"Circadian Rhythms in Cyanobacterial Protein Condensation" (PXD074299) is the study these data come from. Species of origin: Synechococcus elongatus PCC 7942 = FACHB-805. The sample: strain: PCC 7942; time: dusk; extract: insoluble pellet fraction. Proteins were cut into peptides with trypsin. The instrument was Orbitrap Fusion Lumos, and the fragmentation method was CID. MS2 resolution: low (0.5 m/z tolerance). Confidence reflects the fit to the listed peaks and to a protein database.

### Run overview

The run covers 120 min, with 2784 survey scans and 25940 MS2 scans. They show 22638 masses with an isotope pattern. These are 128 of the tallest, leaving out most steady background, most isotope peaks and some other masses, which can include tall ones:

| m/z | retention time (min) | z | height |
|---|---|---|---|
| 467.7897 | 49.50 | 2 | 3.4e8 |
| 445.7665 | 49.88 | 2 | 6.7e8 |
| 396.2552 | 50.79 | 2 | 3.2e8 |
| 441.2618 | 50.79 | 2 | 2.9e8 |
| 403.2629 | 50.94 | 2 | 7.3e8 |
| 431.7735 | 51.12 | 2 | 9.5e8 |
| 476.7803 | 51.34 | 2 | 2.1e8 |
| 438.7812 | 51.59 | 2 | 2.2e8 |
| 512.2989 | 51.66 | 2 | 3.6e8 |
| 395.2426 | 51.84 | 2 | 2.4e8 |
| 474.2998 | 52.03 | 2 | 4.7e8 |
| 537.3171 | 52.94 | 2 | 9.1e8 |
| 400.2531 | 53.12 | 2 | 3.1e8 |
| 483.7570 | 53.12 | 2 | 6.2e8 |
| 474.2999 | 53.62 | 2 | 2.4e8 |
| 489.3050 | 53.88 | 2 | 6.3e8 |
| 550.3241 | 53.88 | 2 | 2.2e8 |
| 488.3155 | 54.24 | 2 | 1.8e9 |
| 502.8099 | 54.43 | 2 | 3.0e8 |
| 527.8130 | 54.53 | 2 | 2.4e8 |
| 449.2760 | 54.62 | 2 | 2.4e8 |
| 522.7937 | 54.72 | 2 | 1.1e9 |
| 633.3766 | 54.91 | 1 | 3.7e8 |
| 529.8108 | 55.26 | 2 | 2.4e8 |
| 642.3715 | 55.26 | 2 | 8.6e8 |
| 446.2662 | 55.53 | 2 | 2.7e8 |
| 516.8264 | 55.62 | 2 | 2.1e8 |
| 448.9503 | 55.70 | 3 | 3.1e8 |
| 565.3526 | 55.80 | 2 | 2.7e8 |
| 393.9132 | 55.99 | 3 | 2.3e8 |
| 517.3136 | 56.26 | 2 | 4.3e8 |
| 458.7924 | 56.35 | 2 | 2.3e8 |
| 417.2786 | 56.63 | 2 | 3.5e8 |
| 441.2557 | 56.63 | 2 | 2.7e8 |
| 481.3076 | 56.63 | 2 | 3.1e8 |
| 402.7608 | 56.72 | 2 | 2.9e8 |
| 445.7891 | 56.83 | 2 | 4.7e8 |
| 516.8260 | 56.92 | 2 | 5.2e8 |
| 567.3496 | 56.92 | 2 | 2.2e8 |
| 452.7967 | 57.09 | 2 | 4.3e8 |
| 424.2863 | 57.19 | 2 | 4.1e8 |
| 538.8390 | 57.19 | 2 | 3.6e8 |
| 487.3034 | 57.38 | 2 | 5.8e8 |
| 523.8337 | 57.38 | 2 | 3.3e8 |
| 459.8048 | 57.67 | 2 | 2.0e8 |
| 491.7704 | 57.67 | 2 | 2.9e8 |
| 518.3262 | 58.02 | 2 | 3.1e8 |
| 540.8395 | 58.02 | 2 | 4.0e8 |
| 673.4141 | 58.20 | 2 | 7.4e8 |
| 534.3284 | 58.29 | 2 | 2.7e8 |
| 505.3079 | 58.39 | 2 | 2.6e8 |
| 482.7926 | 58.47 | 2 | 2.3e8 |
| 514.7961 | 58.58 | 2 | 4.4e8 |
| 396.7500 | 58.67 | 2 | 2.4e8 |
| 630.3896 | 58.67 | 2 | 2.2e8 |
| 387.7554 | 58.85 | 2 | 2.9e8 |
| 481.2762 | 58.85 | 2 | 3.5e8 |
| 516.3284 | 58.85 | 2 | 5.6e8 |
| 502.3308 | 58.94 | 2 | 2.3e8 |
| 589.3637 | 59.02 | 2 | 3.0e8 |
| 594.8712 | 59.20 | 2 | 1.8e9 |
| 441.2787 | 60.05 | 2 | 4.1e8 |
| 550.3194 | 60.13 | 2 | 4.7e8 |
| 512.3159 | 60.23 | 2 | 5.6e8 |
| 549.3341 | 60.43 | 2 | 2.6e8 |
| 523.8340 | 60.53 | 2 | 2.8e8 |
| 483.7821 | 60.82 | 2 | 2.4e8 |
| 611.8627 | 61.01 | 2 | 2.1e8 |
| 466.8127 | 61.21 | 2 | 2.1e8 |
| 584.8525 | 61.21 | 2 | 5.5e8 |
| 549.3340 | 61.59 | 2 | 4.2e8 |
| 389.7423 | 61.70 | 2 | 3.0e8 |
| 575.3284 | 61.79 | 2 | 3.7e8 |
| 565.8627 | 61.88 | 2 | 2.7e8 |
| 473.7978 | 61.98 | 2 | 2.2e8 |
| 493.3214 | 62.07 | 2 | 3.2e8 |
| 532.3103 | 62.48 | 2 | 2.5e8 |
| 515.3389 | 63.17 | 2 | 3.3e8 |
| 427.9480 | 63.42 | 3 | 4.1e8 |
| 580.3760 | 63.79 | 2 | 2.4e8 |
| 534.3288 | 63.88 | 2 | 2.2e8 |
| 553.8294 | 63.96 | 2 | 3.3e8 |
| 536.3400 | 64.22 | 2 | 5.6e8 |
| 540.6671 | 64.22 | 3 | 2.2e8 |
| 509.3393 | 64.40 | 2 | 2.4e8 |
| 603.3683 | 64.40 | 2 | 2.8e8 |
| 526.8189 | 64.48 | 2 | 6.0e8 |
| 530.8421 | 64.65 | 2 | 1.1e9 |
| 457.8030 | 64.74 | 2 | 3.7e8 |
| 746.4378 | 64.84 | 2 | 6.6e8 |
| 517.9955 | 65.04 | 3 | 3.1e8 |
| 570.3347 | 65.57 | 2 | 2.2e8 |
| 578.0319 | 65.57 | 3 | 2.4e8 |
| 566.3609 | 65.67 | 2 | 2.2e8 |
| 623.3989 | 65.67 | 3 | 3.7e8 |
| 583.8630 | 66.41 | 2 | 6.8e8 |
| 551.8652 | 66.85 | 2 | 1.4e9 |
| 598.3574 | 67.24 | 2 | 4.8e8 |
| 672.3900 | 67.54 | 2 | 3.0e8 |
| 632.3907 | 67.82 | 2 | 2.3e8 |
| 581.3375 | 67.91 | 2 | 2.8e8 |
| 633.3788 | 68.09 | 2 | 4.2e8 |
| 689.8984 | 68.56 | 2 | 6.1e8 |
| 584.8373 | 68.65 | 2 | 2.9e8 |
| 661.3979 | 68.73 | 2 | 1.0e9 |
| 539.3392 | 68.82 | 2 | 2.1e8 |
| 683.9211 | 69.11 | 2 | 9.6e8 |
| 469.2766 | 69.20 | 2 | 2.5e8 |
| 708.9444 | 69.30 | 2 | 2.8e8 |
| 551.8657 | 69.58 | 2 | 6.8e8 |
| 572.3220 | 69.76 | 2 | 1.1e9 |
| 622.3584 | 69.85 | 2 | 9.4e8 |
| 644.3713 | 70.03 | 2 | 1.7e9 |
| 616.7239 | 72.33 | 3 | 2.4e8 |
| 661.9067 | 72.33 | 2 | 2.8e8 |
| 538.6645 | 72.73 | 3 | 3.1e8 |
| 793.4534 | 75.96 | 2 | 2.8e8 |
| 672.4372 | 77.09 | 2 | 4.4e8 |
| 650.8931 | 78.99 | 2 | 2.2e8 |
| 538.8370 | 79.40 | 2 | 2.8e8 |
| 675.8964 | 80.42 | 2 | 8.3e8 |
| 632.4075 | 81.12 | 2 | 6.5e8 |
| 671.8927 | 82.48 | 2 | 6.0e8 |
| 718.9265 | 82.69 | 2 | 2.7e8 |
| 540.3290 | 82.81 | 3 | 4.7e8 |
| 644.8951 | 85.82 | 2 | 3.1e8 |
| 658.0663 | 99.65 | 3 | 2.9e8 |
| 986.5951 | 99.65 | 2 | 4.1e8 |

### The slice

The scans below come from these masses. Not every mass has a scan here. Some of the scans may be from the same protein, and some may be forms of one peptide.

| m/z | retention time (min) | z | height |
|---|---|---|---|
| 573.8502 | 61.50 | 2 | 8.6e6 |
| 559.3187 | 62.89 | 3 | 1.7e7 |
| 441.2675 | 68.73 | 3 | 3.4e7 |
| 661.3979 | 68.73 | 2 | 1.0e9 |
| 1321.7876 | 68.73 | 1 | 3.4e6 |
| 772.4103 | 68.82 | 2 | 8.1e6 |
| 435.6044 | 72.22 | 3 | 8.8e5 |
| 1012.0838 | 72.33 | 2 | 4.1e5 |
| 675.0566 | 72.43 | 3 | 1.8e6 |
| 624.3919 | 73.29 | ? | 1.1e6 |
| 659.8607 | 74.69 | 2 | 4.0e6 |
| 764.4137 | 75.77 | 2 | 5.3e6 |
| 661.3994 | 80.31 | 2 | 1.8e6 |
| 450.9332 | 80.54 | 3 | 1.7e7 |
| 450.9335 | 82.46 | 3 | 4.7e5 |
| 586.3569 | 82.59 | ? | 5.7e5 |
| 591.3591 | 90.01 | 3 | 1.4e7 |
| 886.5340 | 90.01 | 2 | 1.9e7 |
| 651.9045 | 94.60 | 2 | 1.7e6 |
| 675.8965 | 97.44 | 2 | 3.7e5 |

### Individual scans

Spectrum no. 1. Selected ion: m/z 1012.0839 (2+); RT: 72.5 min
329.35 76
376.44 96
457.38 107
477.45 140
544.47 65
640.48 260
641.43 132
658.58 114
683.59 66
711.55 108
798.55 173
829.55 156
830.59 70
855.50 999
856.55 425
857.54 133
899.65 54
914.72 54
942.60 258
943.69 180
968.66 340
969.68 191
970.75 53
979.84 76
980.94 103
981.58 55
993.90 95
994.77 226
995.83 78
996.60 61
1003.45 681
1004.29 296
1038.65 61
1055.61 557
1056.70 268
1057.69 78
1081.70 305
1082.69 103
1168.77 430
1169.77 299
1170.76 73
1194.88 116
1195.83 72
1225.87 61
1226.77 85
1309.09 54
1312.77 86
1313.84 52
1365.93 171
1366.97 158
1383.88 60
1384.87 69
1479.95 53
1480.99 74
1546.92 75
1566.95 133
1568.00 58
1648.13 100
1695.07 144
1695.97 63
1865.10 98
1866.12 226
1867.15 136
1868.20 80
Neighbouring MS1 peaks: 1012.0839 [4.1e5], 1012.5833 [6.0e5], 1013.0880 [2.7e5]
Peak identities: b1 (329.35), y1 (376.44), b2 (457.38), y2 (477.45), b3 (544.47), y3 or b4-H2O (640.48), b4 (658.58), y11^2 (683.59), y4 (711.55), y5 (798.55), b6 (829.55), b6 iso1 (830.59), y6 (855.50), y6 iso1 (856.55), a7 (914.72), b7 (942.60), b7 iso1 (943.69), y7 (968.66), y7 iso1 (969.68), p-H2O^2 (1003.45), b8-NH3 (1038.65), b8 (1055.61), b8 iso1 (1056.70), y8 (1081.70), y8 iso1 (1082.69), b9 (1168.77), b9 iso1 (1169.77), y9 (1194.88), y9 iso1 (1195.83), b10 (1225.87), b11 (1312.77), b11 iso1 (1313.84), y11 (1365.93), y11 iso1 (1366.97), b12 (1383.88), y12 (1479.95), b13 (1546.92), y13 (1566.95), y13 iso1 (1568.00), y14 (1695.07), y14 iso1 (1695.97)
Likeliest peptide: (+229.16)-VQSNGNLLIGSAYTK(+229.16) [99%]

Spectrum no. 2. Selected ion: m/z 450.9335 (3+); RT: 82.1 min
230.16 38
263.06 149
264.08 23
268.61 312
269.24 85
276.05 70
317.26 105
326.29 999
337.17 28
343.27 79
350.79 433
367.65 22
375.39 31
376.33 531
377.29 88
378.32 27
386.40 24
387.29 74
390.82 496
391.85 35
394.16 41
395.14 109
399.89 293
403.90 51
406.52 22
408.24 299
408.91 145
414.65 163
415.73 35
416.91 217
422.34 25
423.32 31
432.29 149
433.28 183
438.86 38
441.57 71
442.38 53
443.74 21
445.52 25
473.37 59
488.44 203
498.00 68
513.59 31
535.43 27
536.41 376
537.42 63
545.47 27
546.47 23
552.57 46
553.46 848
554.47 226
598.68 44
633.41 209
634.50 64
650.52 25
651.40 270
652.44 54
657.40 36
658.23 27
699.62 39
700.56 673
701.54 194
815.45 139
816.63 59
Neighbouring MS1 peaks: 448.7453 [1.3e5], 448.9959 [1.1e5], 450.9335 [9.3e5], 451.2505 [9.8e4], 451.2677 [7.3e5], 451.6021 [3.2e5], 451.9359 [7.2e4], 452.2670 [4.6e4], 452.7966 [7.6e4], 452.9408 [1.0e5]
Peak identities: y3^2 (326.29), b1 (343.27), b4^2 (350.79), y1 (376.33), y1 iso1 (377.29), y4^2 (399.89), b5^2 (408.24), b2-H2O (422.34), b6^2 (488.44), b3-H2O (535.43), y2 (536.41), y2 iso1 (537.42), b3 (553.46), b3 iso1 (554.47), y3-H2O (633.41), y3-H2O iso1 (634.50), y3 (651.40), y3 iso1 (652.44), b4 (700.56), b4 iso1 (701.54), b5 (815.45), b5 iso1 (816.63)
Likeliest peptide: (+229.16)-LPLFDC(+57.02)K(+229.16) [99%]

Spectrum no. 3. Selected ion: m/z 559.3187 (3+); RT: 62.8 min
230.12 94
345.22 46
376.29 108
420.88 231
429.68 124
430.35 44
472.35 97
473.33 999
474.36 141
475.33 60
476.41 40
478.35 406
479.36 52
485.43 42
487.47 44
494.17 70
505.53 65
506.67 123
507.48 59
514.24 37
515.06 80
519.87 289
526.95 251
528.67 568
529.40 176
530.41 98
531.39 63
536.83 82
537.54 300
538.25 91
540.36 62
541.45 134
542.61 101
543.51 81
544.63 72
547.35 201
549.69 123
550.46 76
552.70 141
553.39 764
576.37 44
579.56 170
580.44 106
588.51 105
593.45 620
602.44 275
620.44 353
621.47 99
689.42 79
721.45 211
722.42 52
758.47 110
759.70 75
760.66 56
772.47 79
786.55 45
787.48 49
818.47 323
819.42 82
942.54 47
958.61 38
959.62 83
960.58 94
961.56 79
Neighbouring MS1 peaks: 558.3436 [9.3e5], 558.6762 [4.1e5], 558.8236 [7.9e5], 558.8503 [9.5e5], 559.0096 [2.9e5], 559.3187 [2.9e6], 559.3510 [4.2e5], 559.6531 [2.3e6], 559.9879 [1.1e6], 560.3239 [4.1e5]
Peak identities: b5^2 (345.22), y1 (376.29), y5-H2O^2 (420.88), y5^2 (429.68), y2 (473.33), y2 iso1 (474.36), b3 (475.33), b7^2 (478.35), b8-H2O^2 (519.87), b8^2 (528.67), p-H2O^3 (553.39), b4 (576.37), b9-H2O^2 (593.45), b9^2 or y3-H2O (602.44), y3 (620.44), y3 iso1 (621.47), b5 (689.42), y4 (721.45), y4 iso1 (722.42), b6 (818.47), b6 iso1 (819.42)
Likeliest peptide: (+229.16)-SASTIEHTFPK(+229.16) [99%]

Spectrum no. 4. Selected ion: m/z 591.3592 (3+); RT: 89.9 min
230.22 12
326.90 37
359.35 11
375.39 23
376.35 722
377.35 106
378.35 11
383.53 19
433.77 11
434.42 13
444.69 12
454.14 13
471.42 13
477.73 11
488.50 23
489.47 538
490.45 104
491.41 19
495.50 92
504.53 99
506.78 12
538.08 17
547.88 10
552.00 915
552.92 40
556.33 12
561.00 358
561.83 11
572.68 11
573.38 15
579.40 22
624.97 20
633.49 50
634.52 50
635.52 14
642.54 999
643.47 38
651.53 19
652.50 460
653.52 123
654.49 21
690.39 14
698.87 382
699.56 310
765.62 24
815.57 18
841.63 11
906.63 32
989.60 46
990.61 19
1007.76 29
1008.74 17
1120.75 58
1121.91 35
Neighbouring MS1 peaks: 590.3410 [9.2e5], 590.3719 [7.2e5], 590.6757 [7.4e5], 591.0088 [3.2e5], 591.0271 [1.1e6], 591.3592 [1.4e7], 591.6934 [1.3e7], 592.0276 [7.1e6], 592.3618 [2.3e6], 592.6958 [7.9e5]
Peak identities: y3^2 (326.90), y1 (376.35), y1 iso1 (377.35), y2 (489.47), y2 iso1 (490.45), b7-H2O^2 (495.50), b7^2 (504.53), b8-H2O^2 (552.00), b8^2 (561.00), b9-H2O^2 (633.49), b4 or b9^2 (642.54), y3 (652.50), y3 iso1 (653.52), b10^2 (698.87), y4 (765.62), b6 (906.63), b7-H2O (989.60), b7-H2O iso1 (990.61), b7 (1007.76), b7 iso1 (1008.74), b8 (1120.75), b8 iso1 (1121.91)
Likeliest peptide: (+229.16)-LLADTYTLYLK(+229.16) [99%]

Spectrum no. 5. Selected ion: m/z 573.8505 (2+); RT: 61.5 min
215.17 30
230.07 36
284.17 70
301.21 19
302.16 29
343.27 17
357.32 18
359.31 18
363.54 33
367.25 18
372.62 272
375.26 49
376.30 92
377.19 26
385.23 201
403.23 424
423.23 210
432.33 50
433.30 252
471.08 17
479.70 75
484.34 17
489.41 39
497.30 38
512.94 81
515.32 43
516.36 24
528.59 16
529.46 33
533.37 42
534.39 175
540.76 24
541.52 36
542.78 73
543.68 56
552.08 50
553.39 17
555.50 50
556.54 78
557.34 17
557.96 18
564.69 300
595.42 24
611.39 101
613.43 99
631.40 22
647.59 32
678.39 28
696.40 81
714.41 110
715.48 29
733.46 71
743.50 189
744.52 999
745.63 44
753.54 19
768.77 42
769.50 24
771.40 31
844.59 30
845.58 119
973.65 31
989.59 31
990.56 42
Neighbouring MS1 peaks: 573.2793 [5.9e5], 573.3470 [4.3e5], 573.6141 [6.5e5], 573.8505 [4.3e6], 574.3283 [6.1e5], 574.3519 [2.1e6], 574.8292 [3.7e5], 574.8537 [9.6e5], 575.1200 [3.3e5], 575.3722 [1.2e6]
Peak identities: b3-H2O (284.17), b3 (302.16), a4 (375.26), y1 (376.30), y1 iso1 (377.19), b4-H2O (385.23), b4 (403.23), y6^2 (423.23), y2 (433.30), y3 (534.39), p-H2O^2 (564.69), b6-H2O (595.42), b6 (613.43), y4 (647.59), b7-H2O (696.40), b7 (714.41), b7 iso1 (715.48), a8 (743.50), y5 (744.52), y5 iso1 (745.63), b8 (771.40), y6 (845.58)
Likeliest peptide: TSITPLTGK(+229.16) [99%]

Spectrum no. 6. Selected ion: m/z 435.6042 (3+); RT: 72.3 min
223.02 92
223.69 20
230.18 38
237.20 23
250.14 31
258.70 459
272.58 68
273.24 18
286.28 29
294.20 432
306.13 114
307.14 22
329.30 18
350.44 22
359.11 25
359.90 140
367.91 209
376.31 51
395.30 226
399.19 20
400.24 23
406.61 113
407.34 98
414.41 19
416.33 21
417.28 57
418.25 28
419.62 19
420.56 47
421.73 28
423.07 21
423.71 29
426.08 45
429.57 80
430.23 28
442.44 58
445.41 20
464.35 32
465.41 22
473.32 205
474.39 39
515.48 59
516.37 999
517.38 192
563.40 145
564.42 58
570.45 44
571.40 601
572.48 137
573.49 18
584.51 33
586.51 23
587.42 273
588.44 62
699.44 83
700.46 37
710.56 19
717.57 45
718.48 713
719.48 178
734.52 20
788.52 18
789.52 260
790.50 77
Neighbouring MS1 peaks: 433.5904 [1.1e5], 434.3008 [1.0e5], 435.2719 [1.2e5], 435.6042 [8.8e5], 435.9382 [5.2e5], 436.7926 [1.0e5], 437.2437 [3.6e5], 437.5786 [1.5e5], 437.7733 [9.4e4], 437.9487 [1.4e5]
Peak identities: y3^2 (294.20), y1 (376.31), p-H2O^3 (429.57), y2 (473.32), y2 iso1 (474.39), y3 (586.51)
Likeliest peptide: (+42.01)-SMK(+229.16)TLPK(+229.16) [80%]

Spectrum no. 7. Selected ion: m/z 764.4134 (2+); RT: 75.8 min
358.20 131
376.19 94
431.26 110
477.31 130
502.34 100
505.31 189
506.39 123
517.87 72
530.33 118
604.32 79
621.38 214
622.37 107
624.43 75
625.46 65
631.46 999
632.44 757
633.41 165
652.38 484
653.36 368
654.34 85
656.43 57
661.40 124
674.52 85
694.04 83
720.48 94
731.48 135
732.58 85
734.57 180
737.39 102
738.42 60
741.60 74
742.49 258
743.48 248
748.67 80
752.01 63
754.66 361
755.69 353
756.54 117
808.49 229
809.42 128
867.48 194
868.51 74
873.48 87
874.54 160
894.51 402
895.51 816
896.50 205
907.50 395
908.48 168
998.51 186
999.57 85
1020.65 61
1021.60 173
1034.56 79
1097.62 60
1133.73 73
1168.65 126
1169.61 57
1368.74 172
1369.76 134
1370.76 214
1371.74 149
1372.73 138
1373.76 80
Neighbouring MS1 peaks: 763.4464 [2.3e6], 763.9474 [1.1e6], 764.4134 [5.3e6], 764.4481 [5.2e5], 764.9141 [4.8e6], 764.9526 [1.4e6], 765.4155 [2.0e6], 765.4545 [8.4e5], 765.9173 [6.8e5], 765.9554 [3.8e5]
Peak identities: b2 (431.26), a3 (502.34), b3 (530.33), y5-NH3 (604.32), y5 (621.38), y5 iso1 (622.37), b4 (661.40), y6 (720.48), b5 (808.49), b5 iso1 (809.42), y7 (867.48), y7 iso1 (868.51), b6 (907.50), b6 iso1 (908.48), y8 (998.51), y8 iso1 (999.57), y9 (1097.62)
Likeliest peptide: (+229.16)-SNVMFVPYVSR [99%]

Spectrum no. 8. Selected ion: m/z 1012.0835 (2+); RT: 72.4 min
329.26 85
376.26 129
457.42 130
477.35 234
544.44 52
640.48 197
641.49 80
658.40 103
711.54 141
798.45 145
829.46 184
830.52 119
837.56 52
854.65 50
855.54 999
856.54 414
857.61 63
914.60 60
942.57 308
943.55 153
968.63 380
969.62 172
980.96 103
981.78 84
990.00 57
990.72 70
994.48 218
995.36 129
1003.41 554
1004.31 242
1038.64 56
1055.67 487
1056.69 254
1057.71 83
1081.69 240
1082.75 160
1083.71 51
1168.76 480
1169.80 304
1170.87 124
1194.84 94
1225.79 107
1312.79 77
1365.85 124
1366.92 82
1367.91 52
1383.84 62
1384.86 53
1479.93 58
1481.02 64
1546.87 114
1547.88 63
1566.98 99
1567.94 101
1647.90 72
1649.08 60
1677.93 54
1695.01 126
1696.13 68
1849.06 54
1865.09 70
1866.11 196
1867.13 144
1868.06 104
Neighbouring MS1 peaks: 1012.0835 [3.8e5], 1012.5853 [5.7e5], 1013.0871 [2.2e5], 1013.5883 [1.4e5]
The same precursor as scan 1 and at about the same time. The peaks in common include scan 1's y6, y7, y8, y9, y11, y12, y13 and y14.
Peak identities: b1 (329.26), y1 (376.26), b2 (457.42), y2 (477.35), b3 (544.44), y3 (640.48), b4 (658.40), y4 (711.54), y5 (798.45), b6 (829.46), b6 iso1 (830.52), y6-H2O (837.56), y6 (855.54), y6 iso1 (856.54), a7 (914.60), b7 (942.57), b7 iso1 (943.55), y7 (968.63), y7 iso1 (969.62), p-H2O^2 (1003.41), b8-NH3 (1038.64), b8 (1055.67), b8 iso1 (1056.69), y8 (1081.69), y8 iso1 (1082.75), b9 (1168.76), b9 iso1 (1169.80), y9 (1194.84), b10 (1225.79), b11 (1312.79), y11 (1365.85), y11 iso1 (1366.92), b12 (1383.84), b12 iso1 (1384.86), y12 (1479.93), y12 iso1 (1481.02), b13 (1546.87), b13 iso1 (1547.88), y13 (1566.98), y13 iso1 (1567.94), b14 (1647.90), b14 iso1 (1649.08), y14-NH3 (1677.93), y14 (1695.01), y14 iso1 (1696.13)
Likeliest peptide: (+229.16)-VQSNGNLLIGSAYTK(+229.16) [99%]

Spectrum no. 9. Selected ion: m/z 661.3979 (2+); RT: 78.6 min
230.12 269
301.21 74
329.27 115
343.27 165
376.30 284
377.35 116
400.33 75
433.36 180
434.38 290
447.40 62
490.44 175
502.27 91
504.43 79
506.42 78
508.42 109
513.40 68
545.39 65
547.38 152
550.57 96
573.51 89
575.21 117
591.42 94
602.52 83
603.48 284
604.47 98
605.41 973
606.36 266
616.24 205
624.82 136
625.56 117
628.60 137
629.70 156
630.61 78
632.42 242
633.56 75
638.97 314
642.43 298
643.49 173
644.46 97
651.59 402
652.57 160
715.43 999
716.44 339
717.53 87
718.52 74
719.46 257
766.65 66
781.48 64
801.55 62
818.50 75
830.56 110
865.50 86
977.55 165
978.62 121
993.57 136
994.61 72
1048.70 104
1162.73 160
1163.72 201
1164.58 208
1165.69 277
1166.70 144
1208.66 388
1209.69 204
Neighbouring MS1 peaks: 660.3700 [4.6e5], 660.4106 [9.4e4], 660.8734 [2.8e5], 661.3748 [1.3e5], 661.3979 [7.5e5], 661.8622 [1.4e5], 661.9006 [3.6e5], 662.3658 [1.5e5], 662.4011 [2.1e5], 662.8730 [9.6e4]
Peak identities: a1 (301.21), b1 (329.27), y1 (376.30), b2 (400.33), y5^2 (433.36), y3 (603.48), b5 (719.46), y5 (865.50), y7 (993.57), y7 iso1 (994.61)
Likeliest peptide: (+229.16)-VAGFDNIK(+229.16) [90%]

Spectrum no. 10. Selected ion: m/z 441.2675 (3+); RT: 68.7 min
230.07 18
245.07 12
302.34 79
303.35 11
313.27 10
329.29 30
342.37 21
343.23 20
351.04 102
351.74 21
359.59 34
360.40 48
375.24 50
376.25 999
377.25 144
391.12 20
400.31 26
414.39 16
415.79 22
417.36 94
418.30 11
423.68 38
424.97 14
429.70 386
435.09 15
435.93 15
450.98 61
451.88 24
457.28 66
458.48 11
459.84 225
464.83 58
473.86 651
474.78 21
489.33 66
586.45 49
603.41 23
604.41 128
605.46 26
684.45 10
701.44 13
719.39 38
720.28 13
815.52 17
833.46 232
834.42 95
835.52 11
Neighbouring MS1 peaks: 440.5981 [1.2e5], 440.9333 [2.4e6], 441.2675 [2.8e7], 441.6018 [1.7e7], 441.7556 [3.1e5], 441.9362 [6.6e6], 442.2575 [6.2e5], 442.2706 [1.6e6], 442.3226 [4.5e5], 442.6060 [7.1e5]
Same neutral mass as scan 9, in a different charge state, but 10 min earlier. Shared peaks include that scan's b1, b2, b5, y1 and y3.
Peak identities: y3^2 (302.34), b1 (329.29), y1 (376.25), y1 iso1 (377.25), b2 (400.31), b6^2 (417.36), b3 (457.28), b7-H2O^2 (464.83), b7^2 (473.86), y2 (489.33), y3 (603.41), b4 (604.41), b4 iso1 (605.46), b5 (719.39), b5 iso1 (720.28), b6 (833.46), b6 iso1 (834.42)
Likeliest peptide: (+229.16)-VAGFDNIK(+229.16) [99%]

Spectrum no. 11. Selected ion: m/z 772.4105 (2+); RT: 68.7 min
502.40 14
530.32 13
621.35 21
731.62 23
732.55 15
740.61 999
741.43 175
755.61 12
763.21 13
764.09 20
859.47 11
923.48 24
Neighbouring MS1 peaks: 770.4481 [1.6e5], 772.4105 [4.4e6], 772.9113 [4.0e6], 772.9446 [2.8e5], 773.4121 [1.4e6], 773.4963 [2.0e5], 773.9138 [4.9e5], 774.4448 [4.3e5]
Relative to scan 7, this peptide measures about 15.99 Da heavier. Recurring here: scan 7's b3 and y5. Moved by the same mass: scan 7's b6 to 923.48.
Peak identities: b3 (530.32), y5 (621.35), b6 (923.48)
Likeliest peptide: (+229.16)-SNVM(+15.99)FVPYVSR [60%]

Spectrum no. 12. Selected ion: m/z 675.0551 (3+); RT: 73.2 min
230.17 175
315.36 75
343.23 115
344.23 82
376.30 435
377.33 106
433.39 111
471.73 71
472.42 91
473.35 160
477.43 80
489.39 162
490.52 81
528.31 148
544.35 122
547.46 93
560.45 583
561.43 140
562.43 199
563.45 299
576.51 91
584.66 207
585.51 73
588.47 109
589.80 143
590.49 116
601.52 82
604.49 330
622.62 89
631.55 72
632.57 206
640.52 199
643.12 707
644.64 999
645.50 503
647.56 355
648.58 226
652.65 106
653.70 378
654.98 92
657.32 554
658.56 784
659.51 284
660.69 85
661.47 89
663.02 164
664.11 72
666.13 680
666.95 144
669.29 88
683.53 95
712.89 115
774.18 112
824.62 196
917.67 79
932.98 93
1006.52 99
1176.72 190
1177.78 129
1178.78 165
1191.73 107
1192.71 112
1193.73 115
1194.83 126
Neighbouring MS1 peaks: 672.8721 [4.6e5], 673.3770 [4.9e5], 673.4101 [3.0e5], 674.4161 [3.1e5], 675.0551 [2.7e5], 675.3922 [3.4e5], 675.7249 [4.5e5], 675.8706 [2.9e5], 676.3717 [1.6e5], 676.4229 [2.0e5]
The same neutral mass as scan 8, at another charge. Recurring here: that scan's b3, b4, y1, y2, y3 and y9.
Peak identities: y1 (376.30), y1 iso1 (377.33), b7^2 (471.73), y2 (477.43), b8^2 (528.31), b3 (544.35), b10-H2O^2 (604.49), y3 (640.52), y10^2 (654.98), b11^2 (657.32), b4 (658.56), b4 iso1 (659.51), p-H2O^3 (669.29), y11^2 or b12-H2O^2 (683.53), b13^2 (774.18), b14^2 (824.62), y9 (1194.83)
Likeliest peptide: (+229.16)-VQSNGNLLIGSAYTK(+229.16) [95%]

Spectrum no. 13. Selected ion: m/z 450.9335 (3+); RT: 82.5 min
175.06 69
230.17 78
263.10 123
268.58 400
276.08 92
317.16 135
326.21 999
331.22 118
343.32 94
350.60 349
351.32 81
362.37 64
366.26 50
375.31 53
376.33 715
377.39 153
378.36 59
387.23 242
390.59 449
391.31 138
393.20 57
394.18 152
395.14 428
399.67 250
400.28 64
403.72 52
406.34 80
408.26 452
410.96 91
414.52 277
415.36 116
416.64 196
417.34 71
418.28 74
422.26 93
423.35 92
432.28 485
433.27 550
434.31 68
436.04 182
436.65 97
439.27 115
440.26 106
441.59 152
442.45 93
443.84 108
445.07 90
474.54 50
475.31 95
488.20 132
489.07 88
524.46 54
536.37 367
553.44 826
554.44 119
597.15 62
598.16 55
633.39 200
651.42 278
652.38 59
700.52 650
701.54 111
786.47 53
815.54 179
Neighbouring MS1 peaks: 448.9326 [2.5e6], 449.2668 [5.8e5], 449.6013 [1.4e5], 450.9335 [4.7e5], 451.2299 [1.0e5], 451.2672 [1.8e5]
Same precursor as scan 2 and at about the same time. Shared peaks include that scan's b4, b4^2, b5, b5^2, y1, y2, y3 and y3^2.
Peak identities: y3^2 (326.21), b1 (343.32), b4^2 (350.60), y1 (376.33), y1 iso1 (377.39), b5^2 (408.26), y2 (536.37), b3 (553.44), b3 iso1 (554.44), y3-H2O (633.39), y3 (651.42), y3 iso1 (652.38), b4 (700.52), b4 iso1 (701.54), b5 (815.54)
Likeliest peptide: (+229.16)-LPLFDC(+57.02)K(+229.16) [99%]

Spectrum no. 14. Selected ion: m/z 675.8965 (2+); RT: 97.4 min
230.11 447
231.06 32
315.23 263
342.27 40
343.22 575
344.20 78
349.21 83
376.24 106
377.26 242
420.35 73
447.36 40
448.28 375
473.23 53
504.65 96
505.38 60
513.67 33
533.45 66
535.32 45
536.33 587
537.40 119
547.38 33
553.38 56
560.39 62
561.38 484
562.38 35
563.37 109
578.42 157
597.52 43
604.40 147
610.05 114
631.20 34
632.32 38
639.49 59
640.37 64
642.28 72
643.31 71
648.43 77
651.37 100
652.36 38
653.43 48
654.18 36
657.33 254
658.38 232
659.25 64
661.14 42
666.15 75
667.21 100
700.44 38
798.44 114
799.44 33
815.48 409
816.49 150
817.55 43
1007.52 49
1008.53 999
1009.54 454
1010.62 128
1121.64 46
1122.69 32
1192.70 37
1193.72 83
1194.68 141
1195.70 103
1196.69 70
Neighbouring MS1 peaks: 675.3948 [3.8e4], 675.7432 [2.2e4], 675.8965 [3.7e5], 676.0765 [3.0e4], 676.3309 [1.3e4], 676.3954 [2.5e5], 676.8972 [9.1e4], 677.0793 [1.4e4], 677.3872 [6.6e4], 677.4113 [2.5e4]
The same neutral mass as scan 2, at another charge, but 15 min later. Recurring here: scan 2's b1, b3, b4, b5, y1, y2 and y3.
Peak identities: a1 (315.23), b1 (343.22), y1 (376.24), y6^2 (504.65), b3-H2O (535.32), y2 (536.33), y2 iso1 (537.40), b3 (553.38), y3 (651.37), y3 iso1 (652.36), p-H2O^2 (667.21), b4 (700.44), y4 (798.44), y4 iso1 (799.44), b5 (815.48), b5 iso1 (816.49), y6 (1008.53), y6 iso1 (1009.54)
Likeliest peptide: (+229.16)-LPLFDC(+57.02)K(+229.16) [98%]

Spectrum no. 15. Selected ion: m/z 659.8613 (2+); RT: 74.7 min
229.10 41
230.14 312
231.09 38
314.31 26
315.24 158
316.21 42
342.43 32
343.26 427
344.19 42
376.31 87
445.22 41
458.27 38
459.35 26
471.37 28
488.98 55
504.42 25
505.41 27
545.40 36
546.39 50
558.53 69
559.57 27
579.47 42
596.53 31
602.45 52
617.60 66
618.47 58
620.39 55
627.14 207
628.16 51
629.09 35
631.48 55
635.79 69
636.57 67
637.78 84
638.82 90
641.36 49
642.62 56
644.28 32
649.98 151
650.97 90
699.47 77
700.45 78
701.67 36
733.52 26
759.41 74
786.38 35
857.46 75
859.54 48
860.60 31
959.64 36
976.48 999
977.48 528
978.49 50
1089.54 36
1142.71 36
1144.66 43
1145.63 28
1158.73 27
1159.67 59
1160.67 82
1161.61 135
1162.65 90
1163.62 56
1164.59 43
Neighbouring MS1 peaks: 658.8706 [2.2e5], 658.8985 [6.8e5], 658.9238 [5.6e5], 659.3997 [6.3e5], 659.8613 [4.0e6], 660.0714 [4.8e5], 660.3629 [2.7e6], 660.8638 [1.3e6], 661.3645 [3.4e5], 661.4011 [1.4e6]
Peak identities: a1 (315.24), b1 (343.26), y3-NH3 (445.22), y5-H2O (602.45), y5 (620.39), b4 (699.47), b5 (786.38), b6 (857.46), y8 (976.48), y8 iso1 (977.48), b8 (1144.66), b8 iso1 (1145.63)
Likeliest peptide: (+229.16)-IPC(+57.02)VSAWTR [95%]

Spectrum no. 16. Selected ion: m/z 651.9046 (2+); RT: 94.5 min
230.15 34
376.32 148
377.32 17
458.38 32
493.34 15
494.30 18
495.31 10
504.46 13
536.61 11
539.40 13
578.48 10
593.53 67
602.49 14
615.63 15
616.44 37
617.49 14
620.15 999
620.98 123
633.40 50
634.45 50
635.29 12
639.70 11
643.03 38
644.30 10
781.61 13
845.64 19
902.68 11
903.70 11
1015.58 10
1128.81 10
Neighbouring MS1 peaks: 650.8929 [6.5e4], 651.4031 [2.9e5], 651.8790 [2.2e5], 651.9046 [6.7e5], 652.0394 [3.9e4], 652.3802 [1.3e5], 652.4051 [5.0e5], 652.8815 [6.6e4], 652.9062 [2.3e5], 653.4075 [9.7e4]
Peak identities: y4^2 (230.15), y4 (458.38), p-H2O^2 (643.03)
Likeliest peptide: (+229.16)-LM(+15.99)ILEGLLR [90%]

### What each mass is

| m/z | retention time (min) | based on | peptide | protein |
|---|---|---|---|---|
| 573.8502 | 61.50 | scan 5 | TSITPLTGK(+229.16) | Transcriptional regulator AbrB (Q31LS0) |
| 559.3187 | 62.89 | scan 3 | (+229.16)-SASTIEHTFPK(+229.16) | Uncharacterized protein (Q31PZ5) |
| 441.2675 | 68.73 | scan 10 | (+229.16)-VAGFDNIK(+229.16) | cbbS |
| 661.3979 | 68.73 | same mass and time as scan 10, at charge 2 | (+229.16)-VAGFDNIK(+229.16) | cbbS |
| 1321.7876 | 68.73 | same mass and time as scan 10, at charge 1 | (+229.16)-VAGFDNIK(+229.16) | cbbS |
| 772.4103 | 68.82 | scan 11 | (+229.16)-SNVM(+15.99)FVPYVSR (uncertain) | ndhH, if the peptide is right |
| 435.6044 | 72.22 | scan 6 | (+42.01)-SMK(+229.16)TLPK(+229.16) (uncertain) | cbbS, if the peptide is right |
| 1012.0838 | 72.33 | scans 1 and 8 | (+229.16)-VQSNGNLLIGSAYTK(+229.16) | Transcriptional regulator AbrB (Q31LS0) |
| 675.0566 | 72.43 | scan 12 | (+229.16)-VQSNGNLLIGSAYTK(+229.16) | Transcriptional regulator AbrB (Q31LS0) |
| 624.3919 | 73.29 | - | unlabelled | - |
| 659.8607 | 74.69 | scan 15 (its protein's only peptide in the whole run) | (+229.16)-IPC(+57.02)VSAWTR | sqdB (rests on one peptide) |
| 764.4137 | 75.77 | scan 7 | (+229.16)-SNVMFVPYVSR | ndhH |
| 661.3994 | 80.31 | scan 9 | (+229.16)-VAGFDNIK(+229.16) | cbbS |
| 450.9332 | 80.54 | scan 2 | (+229.16)-LPLFDC(+57.02)K(+229.16) | cbbS |
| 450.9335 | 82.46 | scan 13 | (+229.16)-LPLFDC(+57.02)K(+229.16) | cbbS |
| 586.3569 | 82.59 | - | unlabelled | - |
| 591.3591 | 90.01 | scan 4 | (+229.16)-LLADTYTLYLK(+229.16) | DNA-binding ferritin-like protein (Oxidative damage protectant)-like (Q31S28) |
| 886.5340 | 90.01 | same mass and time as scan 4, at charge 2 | (+229.16)-LLADTYTLYLK(+229.16) | DNA-binding ferritin-like protein (Oxidative damage protectant)-like (Q31S28) |
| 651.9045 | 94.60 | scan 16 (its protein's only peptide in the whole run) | (+229.16)-LM(+15.99)ILEGLLR | DNA topoisomerase (ATP-hydrolyzing) (Q31MJ5) (rests on one peptide) |
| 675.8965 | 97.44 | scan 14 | (+229.16)-LPLFDC(+57.02)K(+229.16) | cbbS |

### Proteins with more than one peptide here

- Scans 1, 5, 8 and 12: 2 peptides of Transcriptional regulator AbrB (Synpcc7942_1969, Q31LS0). These scans cover residues 2-10 and 78-92 of its 125 residues.
- Scans 2, 9, 10, 13 and 14: 2 peptides of Ribulose bisphosphate carboxylase small subunit (cbbS, Q31NB2). These scans cover residues 60-66 and 89-96 of its 111 residues. Scan 6 may belong here too.